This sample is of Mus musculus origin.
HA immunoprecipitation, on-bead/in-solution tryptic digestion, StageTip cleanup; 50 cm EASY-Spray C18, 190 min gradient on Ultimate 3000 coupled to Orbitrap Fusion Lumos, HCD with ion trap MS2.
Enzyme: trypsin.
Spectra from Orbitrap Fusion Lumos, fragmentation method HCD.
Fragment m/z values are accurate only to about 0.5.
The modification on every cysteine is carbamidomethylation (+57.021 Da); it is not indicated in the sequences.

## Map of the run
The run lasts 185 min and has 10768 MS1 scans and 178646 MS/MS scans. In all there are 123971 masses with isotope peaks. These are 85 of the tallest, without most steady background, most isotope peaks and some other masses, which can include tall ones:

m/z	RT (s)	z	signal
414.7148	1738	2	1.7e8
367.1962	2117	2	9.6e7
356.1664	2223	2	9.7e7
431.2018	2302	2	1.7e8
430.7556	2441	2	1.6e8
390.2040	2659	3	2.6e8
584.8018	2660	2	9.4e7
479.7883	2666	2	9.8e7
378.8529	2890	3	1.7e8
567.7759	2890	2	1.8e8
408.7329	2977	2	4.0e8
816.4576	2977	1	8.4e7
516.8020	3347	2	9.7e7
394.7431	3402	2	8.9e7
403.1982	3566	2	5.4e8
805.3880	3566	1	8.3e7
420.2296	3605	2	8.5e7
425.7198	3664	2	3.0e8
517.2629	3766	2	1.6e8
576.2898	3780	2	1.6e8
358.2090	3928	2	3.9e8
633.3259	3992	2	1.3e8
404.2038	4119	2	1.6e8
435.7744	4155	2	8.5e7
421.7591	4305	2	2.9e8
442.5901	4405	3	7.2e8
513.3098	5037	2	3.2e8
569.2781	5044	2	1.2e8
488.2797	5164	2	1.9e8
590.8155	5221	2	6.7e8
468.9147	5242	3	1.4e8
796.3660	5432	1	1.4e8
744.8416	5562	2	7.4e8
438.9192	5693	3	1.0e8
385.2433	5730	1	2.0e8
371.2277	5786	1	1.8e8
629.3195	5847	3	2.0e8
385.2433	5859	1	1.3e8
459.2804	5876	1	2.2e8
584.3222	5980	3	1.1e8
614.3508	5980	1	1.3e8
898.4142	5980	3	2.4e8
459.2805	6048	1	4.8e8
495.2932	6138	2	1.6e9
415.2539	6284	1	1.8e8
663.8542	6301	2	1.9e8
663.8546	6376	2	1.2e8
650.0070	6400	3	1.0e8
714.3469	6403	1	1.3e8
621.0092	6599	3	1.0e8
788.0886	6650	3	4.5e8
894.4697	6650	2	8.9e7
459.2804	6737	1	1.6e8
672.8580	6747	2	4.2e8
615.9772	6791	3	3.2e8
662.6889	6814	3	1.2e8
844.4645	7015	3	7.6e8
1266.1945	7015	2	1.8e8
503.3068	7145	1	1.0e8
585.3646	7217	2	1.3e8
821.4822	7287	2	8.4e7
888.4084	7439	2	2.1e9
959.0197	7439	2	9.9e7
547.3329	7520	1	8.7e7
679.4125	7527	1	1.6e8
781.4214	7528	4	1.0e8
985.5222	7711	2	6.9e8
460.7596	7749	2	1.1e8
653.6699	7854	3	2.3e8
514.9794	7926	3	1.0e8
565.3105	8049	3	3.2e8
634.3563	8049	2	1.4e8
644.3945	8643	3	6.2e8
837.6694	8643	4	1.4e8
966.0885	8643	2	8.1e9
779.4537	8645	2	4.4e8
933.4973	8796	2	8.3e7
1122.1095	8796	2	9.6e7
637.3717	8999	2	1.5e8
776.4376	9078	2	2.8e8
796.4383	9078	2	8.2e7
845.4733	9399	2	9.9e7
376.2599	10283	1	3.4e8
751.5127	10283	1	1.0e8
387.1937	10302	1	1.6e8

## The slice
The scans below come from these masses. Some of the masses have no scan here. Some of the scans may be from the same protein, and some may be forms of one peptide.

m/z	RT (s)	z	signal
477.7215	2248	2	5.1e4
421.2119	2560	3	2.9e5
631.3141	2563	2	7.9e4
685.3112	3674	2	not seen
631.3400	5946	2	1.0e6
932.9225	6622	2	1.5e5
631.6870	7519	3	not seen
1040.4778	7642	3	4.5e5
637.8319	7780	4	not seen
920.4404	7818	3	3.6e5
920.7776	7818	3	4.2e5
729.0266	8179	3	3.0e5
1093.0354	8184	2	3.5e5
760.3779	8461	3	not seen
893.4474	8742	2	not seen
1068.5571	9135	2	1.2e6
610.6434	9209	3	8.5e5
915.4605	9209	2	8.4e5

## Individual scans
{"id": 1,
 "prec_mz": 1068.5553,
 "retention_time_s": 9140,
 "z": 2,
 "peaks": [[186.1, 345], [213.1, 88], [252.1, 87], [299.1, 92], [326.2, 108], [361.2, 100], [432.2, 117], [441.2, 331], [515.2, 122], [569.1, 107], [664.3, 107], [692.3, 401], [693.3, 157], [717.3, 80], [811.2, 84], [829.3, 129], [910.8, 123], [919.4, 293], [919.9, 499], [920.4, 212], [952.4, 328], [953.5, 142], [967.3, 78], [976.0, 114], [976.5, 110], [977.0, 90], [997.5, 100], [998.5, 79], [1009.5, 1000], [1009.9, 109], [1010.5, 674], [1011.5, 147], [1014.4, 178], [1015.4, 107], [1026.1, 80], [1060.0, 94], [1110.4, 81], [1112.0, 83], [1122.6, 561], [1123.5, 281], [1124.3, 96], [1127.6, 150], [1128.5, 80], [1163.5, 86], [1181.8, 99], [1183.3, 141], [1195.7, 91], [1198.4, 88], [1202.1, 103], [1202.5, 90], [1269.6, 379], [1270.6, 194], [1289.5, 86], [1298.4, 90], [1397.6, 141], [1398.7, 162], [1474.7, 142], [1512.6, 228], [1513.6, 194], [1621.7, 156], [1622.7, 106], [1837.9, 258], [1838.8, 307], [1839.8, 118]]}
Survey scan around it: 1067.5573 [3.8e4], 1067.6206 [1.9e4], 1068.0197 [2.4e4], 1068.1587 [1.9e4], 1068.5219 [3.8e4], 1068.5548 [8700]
Best hit: ANLPDLDQFLGPYPYATLK (firm, 99%)
Fragment ions: [(1009.5, "y9"), (1122.6, "y10"), (919.9, "y16^2"), (692.3, "y6"), (1269.6, "y11"), (186.1, "b2"), (952.4, "y8"), (1838.8, "y16+i"), (1123.5, "y10+i"), (1837.9, "y16"), (1512.6, "y13"), (1513.6, "y13+i"), (1270.6, "y11+i"), (1014.4, "b9"), (693.3, "y6+i"), (1127.6, "b10"), (953.5, "y8+i"), (1397.6, "y12"), (432.2, "y4"), (976.0, "y17^2"), (1015.4, "b9+i"), (361.2, "y3"), (997.5, "b9-17"), (299.1, "b3"), (1128.5, "b10+i"), (998.5, "b9-17+i")]

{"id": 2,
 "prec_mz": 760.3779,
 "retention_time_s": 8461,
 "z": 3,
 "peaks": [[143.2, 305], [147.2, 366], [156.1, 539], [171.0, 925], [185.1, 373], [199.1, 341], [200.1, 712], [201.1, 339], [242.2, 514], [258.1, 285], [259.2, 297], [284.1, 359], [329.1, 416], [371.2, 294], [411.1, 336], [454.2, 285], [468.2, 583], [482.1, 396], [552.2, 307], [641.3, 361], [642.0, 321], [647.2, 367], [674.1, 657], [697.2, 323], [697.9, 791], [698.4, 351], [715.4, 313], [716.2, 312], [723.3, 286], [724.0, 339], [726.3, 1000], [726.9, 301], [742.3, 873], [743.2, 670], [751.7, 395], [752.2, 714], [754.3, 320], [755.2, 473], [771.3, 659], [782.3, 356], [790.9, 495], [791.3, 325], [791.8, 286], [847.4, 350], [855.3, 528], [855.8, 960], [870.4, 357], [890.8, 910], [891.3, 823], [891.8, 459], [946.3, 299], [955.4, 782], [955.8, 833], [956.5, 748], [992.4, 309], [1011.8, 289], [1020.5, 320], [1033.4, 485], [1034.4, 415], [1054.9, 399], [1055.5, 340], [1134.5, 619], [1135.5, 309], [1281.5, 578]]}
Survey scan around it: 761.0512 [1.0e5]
Best hit: GLAQEAEEGLFTYVFRPSQH (firm, 99%)
Fragment ions: [(726.3, "y12^2"), (855.8, "y14^2"), (171.0, "b2"), (890.8, "y15^2"), (955.8, "y16^2"), (697.9, "y11^2"), (771.3, "y6"), (1134.5, "y9"), (468.2, "y4"), (1281.5, "y10"), (156.1, "y1"), (242.2, "b3"), (790.9, "y13^2"), (1033.4, "y8"), (755.2, "b14^2"), (1054.9, "y18^2"), (641.3, "y10^2"), (284.1, "y2"), (870.4, "y7"), (1135.5, "y9+i"), (371.2, "y3")]

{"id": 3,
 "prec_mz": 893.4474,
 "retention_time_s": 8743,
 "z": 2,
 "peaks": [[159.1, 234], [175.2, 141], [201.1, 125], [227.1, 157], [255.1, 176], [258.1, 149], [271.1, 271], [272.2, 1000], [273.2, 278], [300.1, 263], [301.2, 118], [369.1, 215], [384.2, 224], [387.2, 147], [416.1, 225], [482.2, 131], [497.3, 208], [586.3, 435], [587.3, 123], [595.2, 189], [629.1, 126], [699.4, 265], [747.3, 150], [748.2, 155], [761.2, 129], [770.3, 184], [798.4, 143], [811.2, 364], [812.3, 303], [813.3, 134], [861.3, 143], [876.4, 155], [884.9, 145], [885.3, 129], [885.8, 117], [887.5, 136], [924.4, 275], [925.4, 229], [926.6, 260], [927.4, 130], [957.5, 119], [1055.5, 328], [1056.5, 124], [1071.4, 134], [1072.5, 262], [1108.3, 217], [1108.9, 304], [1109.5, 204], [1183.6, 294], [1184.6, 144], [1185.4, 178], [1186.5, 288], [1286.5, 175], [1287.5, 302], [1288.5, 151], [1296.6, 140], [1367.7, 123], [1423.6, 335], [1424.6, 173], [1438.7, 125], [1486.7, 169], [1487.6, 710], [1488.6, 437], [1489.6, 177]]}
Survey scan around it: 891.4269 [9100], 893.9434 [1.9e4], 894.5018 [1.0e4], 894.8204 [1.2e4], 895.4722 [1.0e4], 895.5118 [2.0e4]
Best hit: WISLTNFISEATM(ox)EK (good, 90%)
Fragment ions: [(272.2, "a2"), (811.2, "y7"), (924.4, "y8"), (300.1, "b2"), (369.1, "b3-18"), (595.2, "y5"), (1185.4, "y10"), (1286.5, "y11"), (1486.7, "y13"), (258.1, "y2-18"), (387.2, "b3"), (1071.4, "y9"), (482.2, "b4-18"), (957.5, "b8-18")]

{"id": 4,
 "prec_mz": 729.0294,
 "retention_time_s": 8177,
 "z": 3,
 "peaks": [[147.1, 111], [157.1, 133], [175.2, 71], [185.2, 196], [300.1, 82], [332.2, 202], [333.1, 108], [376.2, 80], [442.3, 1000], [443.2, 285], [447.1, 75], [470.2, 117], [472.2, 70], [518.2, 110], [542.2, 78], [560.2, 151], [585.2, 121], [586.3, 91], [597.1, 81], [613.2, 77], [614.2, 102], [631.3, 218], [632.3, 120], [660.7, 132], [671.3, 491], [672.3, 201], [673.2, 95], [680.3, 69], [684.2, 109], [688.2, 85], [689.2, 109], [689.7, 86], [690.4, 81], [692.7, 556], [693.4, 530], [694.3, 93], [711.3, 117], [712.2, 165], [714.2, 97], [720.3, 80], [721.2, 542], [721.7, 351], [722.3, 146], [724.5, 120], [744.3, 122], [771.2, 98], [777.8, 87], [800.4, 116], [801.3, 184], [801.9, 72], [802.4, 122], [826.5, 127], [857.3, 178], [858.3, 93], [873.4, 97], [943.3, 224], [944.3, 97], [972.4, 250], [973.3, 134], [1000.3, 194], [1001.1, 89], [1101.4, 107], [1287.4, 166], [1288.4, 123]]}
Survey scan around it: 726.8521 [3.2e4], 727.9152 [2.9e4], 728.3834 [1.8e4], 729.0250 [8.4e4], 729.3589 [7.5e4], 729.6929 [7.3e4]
Best hit: ALFLDALGPPAM(ox)DGEGGDPGIR (good, 90%)
Fragment ions: [(442.3, "y4"), (692.7, "y14^2"), (721.2, "y15^2"), (693.4, "b14^2"), (671.3, "y7"), (443.2, "y4+i"), (972.4, "y10"), (631.3, "b6"), (332.2, "b3"), (672.3, "y7+i"), (185.2, "b2"), (801.3, "b8"), (857.3, "y9"), (1287.4, "y13"), (712.2, "y15-18^2"), (560.2, "b5 or y11^2"), (973.3, "y10+i"), (1288.4, "y13+i"), (744.3, "b7"), (632.3, "b6+i"), (800.4, "y8"), (1101.4, "y11-18"), (614.2, "y6"), (858.3, "y9+i"), (542.2, "b5-18"), (613.2, "b6-18"), (175.2, "y1")]

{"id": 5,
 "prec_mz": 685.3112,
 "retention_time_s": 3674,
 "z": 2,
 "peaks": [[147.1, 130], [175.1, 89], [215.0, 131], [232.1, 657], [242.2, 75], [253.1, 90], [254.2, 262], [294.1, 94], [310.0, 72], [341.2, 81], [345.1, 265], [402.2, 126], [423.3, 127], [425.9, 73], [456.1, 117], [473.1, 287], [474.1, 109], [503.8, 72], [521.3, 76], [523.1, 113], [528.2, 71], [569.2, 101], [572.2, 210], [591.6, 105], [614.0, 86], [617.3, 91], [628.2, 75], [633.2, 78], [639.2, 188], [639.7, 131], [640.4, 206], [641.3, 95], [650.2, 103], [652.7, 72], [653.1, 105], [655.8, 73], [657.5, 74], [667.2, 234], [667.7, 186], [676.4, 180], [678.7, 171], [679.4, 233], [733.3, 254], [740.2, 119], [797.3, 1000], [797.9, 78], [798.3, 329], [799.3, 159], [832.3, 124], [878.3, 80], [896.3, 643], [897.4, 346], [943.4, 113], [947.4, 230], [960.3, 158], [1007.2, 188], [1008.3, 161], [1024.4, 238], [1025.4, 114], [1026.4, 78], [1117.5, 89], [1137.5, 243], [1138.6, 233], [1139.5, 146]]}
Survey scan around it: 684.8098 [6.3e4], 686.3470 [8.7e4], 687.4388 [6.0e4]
Best hit: ACLQVGTSEEM(ox)K selected as M+1 (firm, 99%)
Fragment ions: [(797.3, "y7"), (232.1, "b2"), (896.3, "y8"), (897.4, "y8+i"), (473.1, "b4"), (345.1, "b3"), (1137.5, "y10"), (1024.4, "y9"), (572.2, "b5"), (639.2, "y5"), (147.1, "y1"), (423.3, "y3"), (740.2, "y6"), (456.1, "b4-17"), (1025.4, "y9+i"), (474.1, "b4+i"), (294.1, "y2"), (878.3, "y8-18"), (503.8, "y9-18^2")]

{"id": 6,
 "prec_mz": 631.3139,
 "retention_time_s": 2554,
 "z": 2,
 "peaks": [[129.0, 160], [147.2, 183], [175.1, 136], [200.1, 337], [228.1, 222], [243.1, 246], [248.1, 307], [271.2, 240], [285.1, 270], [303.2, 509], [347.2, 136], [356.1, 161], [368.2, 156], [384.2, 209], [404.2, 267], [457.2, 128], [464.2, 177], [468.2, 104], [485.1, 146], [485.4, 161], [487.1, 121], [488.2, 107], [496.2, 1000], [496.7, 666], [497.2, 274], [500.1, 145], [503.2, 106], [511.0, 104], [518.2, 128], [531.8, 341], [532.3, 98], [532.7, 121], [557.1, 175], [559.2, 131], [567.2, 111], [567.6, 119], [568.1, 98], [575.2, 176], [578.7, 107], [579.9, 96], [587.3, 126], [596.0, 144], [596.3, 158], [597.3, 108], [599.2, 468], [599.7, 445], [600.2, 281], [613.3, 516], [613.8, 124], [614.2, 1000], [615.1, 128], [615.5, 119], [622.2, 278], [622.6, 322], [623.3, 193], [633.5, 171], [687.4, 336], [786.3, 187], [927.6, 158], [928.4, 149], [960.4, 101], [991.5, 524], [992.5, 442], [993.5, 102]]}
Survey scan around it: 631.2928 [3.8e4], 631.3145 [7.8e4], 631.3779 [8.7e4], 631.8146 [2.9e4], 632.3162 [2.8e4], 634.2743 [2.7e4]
Best hit: AGAAPM(ox)ETVDKR (firm, 99%)
Fragment ions: [(496.2, "y8^2"), (991.5, "y8"), (303.2, "y2"), (531.8, "y9^2"), (200.1, "b3"), (622.6, "precursor-18^2"), (285.1, "y2-18"), (243.1, "a4"), (271.2, "b4"), (129.0, "b2"), (368.2, "b5"), (596.0, "y11^2"), (175.1, "y1")]

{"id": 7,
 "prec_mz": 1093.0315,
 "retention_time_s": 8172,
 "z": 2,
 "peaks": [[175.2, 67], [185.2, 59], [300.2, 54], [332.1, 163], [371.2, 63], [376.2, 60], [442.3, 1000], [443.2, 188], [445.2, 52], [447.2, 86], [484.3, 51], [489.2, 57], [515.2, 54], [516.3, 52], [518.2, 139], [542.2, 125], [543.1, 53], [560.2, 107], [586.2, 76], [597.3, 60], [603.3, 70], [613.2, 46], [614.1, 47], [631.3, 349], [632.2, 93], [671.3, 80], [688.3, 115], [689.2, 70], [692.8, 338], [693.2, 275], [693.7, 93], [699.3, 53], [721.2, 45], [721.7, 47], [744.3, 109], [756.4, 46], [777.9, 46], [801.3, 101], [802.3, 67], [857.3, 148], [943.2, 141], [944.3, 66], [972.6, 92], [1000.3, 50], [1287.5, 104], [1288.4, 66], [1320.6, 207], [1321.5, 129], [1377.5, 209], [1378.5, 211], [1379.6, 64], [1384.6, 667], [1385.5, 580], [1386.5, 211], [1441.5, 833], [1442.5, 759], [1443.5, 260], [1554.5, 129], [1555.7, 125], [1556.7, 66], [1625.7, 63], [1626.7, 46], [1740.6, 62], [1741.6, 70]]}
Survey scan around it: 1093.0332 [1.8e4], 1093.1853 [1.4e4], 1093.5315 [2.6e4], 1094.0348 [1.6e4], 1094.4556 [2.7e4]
The same neutral mass as scan 4, in a different charge state and at about the same time. Shared peaks include that scan's y1, y4, y6, y7, y9, y10, y13 and y14^2.
Best hit: ALFLDALGPPAM(ox)DGEGGDPGIR (firm, 99%)
Fragment ions: [(442.3, "y4"), (1441.5, "y15"), (1442.5, "y15+i"), (1384.6, "y14"), (631.3, "b6"), (692.8, "y14^2"), (443.2, "y4+i"), (332.1, "b3"), (857.3, "y9"), (1554.5, "y16"), (1555.7, "y16+i"), (542.2, "b5-18"), (744.3, "b7"), (560.2, "b5"), (1287.5, "y13"), (801.3, "b8"), (632.2, "b6+i"), (972.6, "y10"), (671.3, "y7"), (1741.6, "y18+i"), (603.3, "a6"), (802.3, "b8+i"), (175.2, "y1"), (1288.4, "y13+i"), (1625.7, "y17"), (1740.6, "y18"), (597.3, "y6-17"), (185.2, "b2"), (543.1, "b5-18+i"), (445.2, "b4"), (721.7, "y15^2"), (614.1, "y6"), (1626.7, "y17+i"), (777.9, "y16^2"), (613.2, "b6-18")]

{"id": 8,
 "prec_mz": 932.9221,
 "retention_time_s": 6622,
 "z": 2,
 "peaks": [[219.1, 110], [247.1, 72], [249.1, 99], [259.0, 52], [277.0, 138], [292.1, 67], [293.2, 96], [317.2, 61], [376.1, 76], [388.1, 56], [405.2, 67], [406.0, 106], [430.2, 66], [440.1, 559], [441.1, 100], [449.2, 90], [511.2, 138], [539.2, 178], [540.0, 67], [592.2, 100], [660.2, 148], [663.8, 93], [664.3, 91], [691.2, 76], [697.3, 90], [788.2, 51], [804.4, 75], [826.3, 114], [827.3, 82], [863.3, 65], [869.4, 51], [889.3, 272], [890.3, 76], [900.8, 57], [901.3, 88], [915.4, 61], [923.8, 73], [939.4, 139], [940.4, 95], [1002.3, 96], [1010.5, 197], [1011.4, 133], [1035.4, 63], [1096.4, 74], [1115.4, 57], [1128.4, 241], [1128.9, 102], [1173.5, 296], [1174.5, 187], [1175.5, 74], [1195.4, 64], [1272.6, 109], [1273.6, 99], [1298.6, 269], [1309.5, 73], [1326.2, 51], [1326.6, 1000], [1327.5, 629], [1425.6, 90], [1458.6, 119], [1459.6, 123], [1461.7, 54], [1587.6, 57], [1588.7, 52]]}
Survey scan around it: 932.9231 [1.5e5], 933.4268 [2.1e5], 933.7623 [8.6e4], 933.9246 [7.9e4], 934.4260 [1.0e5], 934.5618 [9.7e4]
Best hit: YEM(ox)VPNLITQHCACI (firm, 99%)
Fragment ions: [(1326.6, "y11"), (1327.5, "y11+i"), (440.1, "b3"), (889.3, "y7"), (539.2, "b4"), (660.2, "y5"), (511.2, "a4"), (441.1, "b3+i"), (293.2, "b2"), (1002.3, "y8"), (663.8, "y11^2"), (1425.6, "y12"), (890.3, "y7+i"), (1309.5, "y11-17"), (923.8, "precursor-18^2"), (292.1, "y2"), (540.0, "b4+i"), (863.3, "b7"), (1115.4, "y9"), (788.2, "y6")]

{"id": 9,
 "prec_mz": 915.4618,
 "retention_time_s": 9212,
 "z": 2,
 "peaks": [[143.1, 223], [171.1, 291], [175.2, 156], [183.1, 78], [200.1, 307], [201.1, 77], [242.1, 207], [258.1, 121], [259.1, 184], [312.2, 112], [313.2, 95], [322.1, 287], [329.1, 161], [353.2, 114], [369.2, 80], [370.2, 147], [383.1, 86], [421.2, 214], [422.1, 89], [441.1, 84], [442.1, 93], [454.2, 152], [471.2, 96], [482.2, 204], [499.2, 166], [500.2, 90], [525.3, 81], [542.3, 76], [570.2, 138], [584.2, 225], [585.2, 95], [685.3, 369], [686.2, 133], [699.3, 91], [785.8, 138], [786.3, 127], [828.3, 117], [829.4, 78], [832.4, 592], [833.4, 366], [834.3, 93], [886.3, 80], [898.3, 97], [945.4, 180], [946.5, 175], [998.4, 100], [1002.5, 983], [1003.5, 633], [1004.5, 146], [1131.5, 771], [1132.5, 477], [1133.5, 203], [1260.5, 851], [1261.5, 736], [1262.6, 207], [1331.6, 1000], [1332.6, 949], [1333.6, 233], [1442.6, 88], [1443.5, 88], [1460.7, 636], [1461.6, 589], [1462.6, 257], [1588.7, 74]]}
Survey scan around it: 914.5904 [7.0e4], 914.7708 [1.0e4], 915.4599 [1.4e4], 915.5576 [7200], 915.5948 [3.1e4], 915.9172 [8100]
Relative to scan 2, this peptide measures about 449.20 Da lighter. The peaks in common include that scan's b2 and b3. Shifted by that mass: scan 2's y6 to 322.1 (y2 here), y7 to 421.2 (y3 here), y8 to 584.2 (y4 here), y9 to 685.3 (y5 here), y10 to 832.4 (y6 here).
Best hit: GLAQEAEEGLFTYVFR (firm, 99%)
Fragment ions: [(1331.6, "y11"), (1002.5, "y8"), (1332.6, "y11+i"), (1260.5, "y10"), (1131.5, "y9"), (1261.5, "y10+i"), (1460.7, "y12"), (1003.5, "y8+i"), (832.4, "y6"), (1461.6, "y12+i"), (1132.5, "y9+i"), (685.3, "y5"), (833.4, "y6+i"), (171.1, "b2"), (322.1, "y2"), (584.2, "y4"), (143.1, "a2"), (421.2, "y3"), (242.1, "b3"), (482.2, "b5-17"), (945.4, "y7"), (499.2, "b5"), (175.2, "y1"), (370.2, "b4"), (570.2, "b6"), (785.8, "y13-18^2"), (686.2, "y5+i"), (828.3, "b8"), (353.2, "b4-17"), (998.4, "b10"), (471.2, "a5"), (585.2, "y4+i"), (699.3, "b7"), (1442.6, "y12-18"), (829.4, "b8+i"), (542.3, "a6"), (1588.7, "y13")]

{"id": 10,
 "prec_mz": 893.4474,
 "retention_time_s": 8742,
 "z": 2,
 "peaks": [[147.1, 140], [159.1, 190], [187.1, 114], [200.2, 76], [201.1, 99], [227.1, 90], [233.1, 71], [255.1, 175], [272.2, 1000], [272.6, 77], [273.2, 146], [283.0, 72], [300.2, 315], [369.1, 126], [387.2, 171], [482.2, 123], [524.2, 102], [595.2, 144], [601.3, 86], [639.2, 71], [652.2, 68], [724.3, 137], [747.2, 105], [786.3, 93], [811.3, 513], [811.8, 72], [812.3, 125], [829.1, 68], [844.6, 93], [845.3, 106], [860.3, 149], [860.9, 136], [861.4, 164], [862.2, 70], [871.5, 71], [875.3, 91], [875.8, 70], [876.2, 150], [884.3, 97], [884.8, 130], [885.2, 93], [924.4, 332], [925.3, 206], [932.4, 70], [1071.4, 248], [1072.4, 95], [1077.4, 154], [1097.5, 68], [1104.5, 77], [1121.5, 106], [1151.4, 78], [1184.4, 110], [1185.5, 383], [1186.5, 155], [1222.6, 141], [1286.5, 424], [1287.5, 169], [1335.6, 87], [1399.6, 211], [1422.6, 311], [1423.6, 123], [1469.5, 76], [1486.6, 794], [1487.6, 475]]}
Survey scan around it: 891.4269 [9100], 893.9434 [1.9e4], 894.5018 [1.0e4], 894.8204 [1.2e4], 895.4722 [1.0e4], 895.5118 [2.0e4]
The same precursor as scan 3 and at about the same time. Shared peaks include that scan's b3, y5, y7, y8, y9, y10, y11 and y13.
Best hit: WISLTNFISEATM(ox)EK (good, 90%)
Fragment ions: [(272.2, "a2"), (1486.6, "y13"), (811.3, "y7"), (1487.6, "y13+i"), (1286.5, "y11"), (1185.5, "y10"), (924.4, "y8"), (300.2, "b2"), (1071.4, "y9"), (1399.6, "y12"), (925.3, "y8+i"), (387.2, "b3"), (1287.5, "y11+i"), (1186.5, "y10+i"), (595.2, "y5"), (147.1, "y1"), (724.3, "y6"), (369.1, "b3-18"), (482.2, "b4-18"), (845.3, "b7-17"), (524.2, "y4"), (884.3, "precursor-18^2"), (1072.4, "y9+i"), (1335.6, "a12"), (601.3, "b5"), (1469.5, "y13-17"), (283.0, "b2-17")]

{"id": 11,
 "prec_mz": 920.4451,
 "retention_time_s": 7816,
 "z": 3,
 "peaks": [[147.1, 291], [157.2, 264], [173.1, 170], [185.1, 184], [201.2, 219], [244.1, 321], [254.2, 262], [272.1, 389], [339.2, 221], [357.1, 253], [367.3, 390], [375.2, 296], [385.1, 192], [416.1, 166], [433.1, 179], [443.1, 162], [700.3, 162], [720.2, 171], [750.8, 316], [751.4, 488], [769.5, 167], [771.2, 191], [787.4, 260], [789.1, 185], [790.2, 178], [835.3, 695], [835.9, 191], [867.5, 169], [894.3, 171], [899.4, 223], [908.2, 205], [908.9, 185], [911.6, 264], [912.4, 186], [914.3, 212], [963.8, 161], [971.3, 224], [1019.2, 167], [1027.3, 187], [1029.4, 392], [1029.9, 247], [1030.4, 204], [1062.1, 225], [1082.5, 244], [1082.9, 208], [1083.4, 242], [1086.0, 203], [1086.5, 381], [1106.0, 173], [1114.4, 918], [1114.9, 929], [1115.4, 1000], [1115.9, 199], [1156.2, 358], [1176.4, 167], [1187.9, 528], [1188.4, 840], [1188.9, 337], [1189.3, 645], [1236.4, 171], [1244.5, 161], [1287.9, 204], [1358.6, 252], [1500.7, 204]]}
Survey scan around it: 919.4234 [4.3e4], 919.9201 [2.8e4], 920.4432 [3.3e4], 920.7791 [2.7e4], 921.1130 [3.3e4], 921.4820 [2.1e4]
Best hit: LASLFGLDQATM(ox)GHGNEFFQYTAPK (firm, 99%)
Fragment ions: [(1114.9, "y20^2"), (1188.4, "y21^2"), (1029.4, "y18^2"), (367.3, "b4-18"), (272.1, "b3"), (1086.5, "y19^2"), (244.1, "y2"), (147.1, "y1"), (157.2, "a2"), (254.2, "b3-18"), (908.2, "y16^2"), (1287.9, "y23^2"), (385.1, "b4"), (1027.3, "b19^2"), (185.1, "b2"), (720.2, "y12^2"), (416.1, "y4"), (1244.5, "y10")]

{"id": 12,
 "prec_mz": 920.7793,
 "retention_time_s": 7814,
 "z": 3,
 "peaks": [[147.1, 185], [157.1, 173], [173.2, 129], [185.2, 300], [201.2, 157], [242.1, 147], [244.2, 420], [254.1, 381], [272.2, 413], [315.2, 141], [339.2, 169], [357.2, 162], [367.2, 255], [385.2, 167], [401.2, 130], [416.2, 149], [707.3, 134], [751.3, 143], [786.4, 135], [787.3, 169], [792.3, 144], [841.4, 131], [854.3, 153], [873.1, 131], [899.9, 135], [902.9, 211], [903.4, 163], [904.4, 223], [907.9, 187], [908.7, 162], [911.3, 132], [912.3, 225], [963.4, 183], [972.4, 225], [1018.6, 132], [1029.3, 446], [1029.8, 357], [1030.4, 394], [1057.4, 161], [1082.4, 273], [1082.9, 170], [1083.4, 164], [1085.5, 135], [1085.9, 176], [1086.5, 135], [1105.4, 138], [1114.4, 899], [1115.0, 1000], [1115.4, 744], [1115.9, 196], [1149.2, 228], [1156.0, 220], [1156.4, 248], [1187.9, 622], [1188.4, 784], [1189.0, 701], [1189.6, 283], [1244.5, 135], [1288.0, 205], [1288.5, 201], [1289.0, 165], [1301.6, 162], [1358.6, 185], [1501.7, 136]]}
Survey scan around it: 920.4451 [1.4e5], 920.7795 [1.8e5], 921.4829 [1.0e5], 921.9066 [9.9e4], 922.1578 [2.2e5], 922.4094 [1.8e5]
Best hit: LASLFGLDQATM(ox)GHGNEFFQYTAPK selected as M+1 (firm, 98%)
Fragment ions: [(1115.0, "y20^2"), (1188.4, "y21^2"), (1029.3, "y18^2"), (244.2, "y2"), (272.2, "b3"), (254.1, "b3-18"), (185.2, "b2"), (367.2, "b4-18"), (972.4, "y17^2"), (1288.0, "y23^2"), (907.9, "y16^2"), (147.1, "y1"), (1085.9, "y19^2"), (157.1, "a2"), (385.2, "b4"), (357.2, "a4"), (1301.6, "y11"), (854.3, "y7"), (416.2, "y4"), (315.2, "y3"), (1244.5, "y10 or y22^2"), (707.3, "y6")]

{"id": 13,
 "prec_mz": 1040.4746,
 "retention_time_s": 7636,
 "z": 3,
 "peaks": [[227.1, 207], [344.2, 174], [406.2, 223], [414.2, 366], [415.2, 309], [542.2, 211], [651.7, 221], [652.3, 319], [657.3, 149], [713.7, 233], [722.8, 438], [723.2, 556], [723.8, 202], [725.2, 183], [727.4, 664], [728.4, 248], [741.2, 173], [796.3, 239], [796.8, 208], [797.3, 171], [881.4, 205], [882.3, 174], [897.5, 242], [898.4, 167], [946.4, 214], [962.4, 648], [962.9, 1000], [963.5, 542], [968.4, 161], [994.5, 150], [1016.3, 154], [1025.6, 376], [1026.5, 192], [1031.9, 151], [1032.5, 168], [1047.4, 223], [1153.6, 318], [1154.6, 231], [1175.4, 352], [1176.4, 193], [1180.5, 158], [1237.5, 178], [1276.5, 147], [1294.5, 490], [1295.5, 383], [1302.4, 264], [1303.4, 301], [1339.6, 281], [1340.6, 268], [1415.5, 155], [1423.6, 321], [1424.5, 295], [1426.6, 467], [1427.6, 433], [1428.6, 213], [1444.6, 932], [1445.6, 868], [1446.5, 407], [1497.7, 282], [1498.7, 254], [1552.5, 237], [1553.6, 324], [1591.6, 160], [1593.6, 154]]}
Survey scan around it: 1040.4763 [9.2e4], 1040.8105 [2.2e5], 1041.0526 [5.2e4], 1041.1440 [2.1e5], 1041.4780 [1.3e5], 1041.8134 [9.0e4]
Best hit: TSEPEEEDVSQAILFPATGATCEDQPAAR (good, 90%)
Fragment ions: [(1444.6, "y14"), (1445.6, "y14+i"), (723.2, "y14^2"), (414.2, "y4"), (1175.4, "y11"), (1302.4, "b12"), (796.3, "y15^2"), (1047.4, "y9"), (946.4, "y8"), (542.2, "y5"), (1176.4, "y11+i"), (1591.6, "y15"), (1415.5, "b13"), (1016.3, "b9"), (657.3, "y6"), (1276.5, "y12")]

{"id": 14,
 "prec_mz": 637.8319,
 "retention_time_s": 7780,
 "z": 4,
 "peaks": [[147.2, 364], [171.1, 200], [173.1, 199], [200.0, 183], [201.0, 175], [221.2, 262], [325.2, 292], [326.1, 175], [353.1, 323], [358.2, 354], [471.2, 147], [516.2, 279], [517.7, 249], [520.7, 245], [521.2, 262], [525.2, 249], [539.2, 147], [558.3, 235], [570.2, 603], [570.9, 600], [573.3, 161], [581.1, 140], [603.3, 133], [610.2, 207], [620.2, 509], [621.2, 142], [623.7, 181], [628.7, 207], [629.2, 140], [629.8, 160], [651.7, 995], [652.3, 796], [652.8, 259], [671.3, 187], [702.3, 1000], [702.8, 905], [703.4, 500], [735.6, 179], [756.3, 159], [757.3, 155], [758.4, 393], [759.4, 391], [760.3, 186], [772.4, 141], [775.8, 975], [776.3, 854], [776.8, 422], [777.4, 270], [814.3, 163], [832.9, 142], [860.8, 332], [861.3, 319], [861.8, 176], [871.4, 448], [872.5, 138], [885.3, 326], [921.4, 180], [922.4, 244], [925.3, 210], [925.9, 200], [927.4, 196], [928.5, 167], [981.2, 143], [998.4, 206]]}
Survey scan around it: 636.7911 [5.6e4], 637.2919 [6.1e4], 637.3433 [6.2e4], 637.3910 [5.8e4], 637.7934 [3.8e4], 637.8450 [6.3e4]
Compared with scan 2, the neutral mass is about 269.19 Da heavier. Recurring here: that scan's b2. Shifted by that mass, divided by the ion's charge: that scan's y10^2 to 775.8 (y12^2 here), y11^2 to 832.9 (y13^2 here), y12^2 to 860.8 (y14^2 here), y13^2 to 925.3 (y15^2 here).
Best hit: GLAQEAEEGLFTYVFRPSQHIR (good, 90%)
Fragment ions: [(702.3, "y11^2"), (775.8, "y12^2"), (570.2, "b6"), (860.8, "y14^2"), (885.3, "b9"), (517.7, "y12^3"), (925.3, "y15^2"), (998.4, "b10"), (171.1, "b2"), (623.7, "b12^2"), (573.3, "b11^2"), (832.9, "y13^2")]

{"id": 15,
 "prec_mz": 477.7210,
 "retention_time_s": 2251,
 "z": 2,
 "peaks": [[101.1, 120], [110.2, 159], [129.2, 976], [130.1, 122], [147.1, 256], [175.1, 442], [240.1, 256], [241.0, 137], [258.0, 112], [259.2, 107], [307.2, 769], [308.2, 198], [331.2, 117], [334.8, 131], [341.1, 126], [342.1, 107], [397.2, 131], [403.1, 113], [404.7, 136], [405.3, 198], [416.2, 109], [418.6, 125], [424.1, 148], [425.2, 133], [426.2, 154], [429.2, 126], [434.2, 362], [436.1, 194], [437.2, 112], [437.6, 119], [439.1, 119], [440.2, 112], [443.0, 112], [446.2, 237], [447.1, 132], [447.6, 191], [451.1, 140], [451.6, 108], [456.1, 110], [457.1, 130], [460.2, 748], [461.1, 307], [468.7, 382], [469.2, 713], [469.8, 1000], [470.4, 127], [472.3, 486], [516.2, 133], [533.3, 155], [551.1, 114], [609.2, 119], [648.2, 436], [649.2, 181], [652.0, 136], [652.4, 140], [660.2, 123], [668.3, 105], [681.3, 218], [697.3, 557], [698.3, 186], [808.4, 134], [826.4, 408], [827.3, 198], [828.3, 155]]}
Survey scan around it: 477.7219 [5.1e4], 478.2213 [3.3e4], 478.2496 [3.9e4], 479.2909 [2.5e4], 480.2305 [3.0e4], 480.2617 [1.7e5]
Best hit: KEFGADCK (firm, 99%)
Fragment ions: [(129.2, "y1-18"), (307.2, "y2"), (697.3, "y6"), (648.2, "b6"), (826.4, "y7"), (468.7, "precursor-18^2"), (147.1, "y1"), (240.1, "b2-18"), (405.3, "b3"), (827.3, "y7+i"), (698.3, "y6+i"), (649.2, "b6+i"), (533.3, "b5"), (808.4, "b7"), (516.2, "b5-17"), (101.1, "a1")]

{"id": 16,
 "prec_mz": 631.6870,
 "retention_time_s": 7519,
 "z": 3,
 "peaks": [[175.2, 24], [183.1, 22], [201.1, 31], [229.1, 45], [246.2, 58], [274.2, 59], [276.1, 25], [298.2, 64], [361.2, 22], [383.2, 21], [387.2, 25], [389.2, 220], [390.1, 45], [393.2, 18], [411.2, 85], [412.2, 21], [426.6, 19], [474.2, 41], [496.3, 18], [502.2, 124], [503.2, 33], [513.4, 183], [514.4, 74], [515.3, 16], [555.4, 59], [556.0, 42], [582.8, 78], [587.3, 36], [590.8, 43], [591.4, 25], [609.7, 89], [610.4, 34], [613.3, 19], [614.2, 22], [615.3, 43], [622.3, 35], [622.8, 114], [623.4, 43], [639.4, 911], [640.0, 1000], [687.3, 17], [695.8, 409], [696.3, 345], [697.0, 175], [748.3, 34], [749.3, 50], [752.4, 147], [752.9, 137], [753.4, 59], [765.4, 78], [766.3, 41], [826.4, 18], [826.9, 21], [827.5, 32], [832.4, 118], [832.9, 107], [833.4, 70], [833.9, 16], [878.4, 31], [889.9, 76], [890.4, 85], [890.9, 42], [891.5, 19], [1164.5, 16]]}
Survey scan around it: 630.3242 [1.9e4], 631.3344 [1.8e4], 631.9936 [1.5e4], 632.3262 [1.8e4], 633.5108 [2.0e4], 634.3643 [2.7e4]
Best hit: AVAM(ox)LLSYNADILLNKK (good, 90%)
Fragment ions: [(639.4, "y11^2 or b12^2"), (696.3, "y12^2 or b13^2"), (389.2, "y3 or b4"), (752.9, "y13^2 or b14^2"), (502.2, "y4 or b5")]

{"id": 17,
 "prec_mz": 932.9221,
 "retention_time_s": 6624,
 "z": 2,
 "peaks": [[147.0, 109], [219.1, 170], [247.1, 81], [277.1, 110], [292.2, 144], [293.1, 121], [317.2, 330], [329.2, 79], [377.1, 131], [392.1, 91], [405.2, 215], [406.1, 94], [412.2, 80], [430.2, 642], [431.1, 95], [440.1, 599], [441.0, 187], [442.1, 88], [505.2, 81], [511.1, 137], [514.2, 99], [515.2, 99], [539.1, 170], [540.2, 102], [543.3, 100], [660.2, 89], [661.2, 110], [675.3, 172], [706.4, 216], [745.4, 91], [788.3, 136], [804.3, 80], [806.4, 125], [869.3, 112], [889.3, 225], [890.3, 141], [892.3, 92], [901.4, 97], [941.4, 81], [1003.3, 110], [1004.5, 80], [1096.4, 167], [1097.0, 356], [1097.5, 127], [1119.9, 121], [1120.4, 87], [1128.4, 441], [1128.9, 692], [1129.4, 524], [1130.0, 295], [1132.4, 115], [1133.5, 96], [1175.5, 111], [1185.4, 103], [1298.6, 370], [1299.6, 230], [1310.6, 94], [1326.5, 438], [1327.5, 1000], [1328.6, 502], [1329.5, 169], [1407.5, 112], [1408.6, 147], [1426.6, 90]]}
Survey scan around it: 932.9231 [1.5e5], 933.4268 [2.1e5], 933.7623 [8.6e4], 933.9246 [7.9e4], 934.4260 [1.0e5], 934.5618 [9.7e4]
The same precursor as scan 8 and at about the same time. Recurring here: that scan's b3, b4, y2, y5, y6, y7 and y11.
Best hit: YEM(ox)VPNLITQHCACI (good, 90%)
Fragment ions: [(440.1, "b3"), (1326.5, "y11"), (889.3, "y7"), (441.0, "b3+i"), (539.1, "b4"), (1408.6, "y12-17"), (292.2, "y2"), (890.3, "y7+i"), (511.1, "a4"), (788.3, "y6"), (1407.5, "y12-18"), (660.2, "y5"), (505.2, "y4-18"), (412.2, "a3")]

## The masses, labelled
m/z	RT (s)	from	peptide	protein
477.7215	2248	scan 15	KEFGADCK	Mdk
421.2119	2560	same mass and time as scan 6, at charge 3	AGAAPM(ox)ETVDKR	Selenoh
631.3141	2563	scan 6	AGAAPM(ox)ETVDKR	Selenoh
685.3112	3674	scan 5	ACLQVGTSEEM(ox)K selected as M+1	Nup214
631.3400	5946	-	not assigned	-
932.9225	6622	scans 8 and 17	YEM(ox)VPNLITQHCACI	Inha
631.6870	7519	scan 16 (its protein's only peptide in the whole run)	AVAM(ox)LLSYNADILLNKK	Trpa1 (rests on one peptide)
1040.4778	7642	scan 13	TSEPEEEDVSQAILFPATGATCEDQPAAR	Inha
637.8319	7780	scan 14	GLAQEAEEGLFTYVFRPSQHIR	Inha
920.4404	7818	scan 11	LASLFGLDQATM(ox)GHGNEFFQYTAPK	Fkbp15
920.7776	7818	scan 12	LASLFGLDQATM(ox)GHGNEFFQYTAPK selected as M+1	Fkbp15
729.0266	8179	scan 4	ALFLDALGPPAM(ox)DGEGGDPGIR	Inha
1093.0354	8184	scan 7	ALFLDALGPPAM(ox)DGEGGDPGIR	Inha
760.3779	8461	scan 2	GLAQEAEEGLFTYVFRPSQH	Inha
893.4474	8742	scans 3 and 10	WISLTNFISEATM(ox)EK	Aar2
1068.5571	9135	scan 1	ANLPDLDQFLGPYPYATLK	Aar2
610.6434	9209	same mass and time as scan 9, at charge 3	GLAQEAEEGLFTYVFR	Inha
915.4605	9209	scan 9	GLAQEAEEGLFTYVFR	Inha

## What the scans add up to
- Scans 1, 3 and 10: 2 peptides of Protein AAR2 homolog (Aar2, Q9D2V5). These scans cover residues 113-131 and 133-147 of its 384 residues.
- Scans 2, 4, 7, 8, 9, 13, 14 and 17: 6 peptides of Inhibin alpha chain (Inha, Q04997). These scans cover residues 37-58, 73-123 and 352-366 of its 366 residues.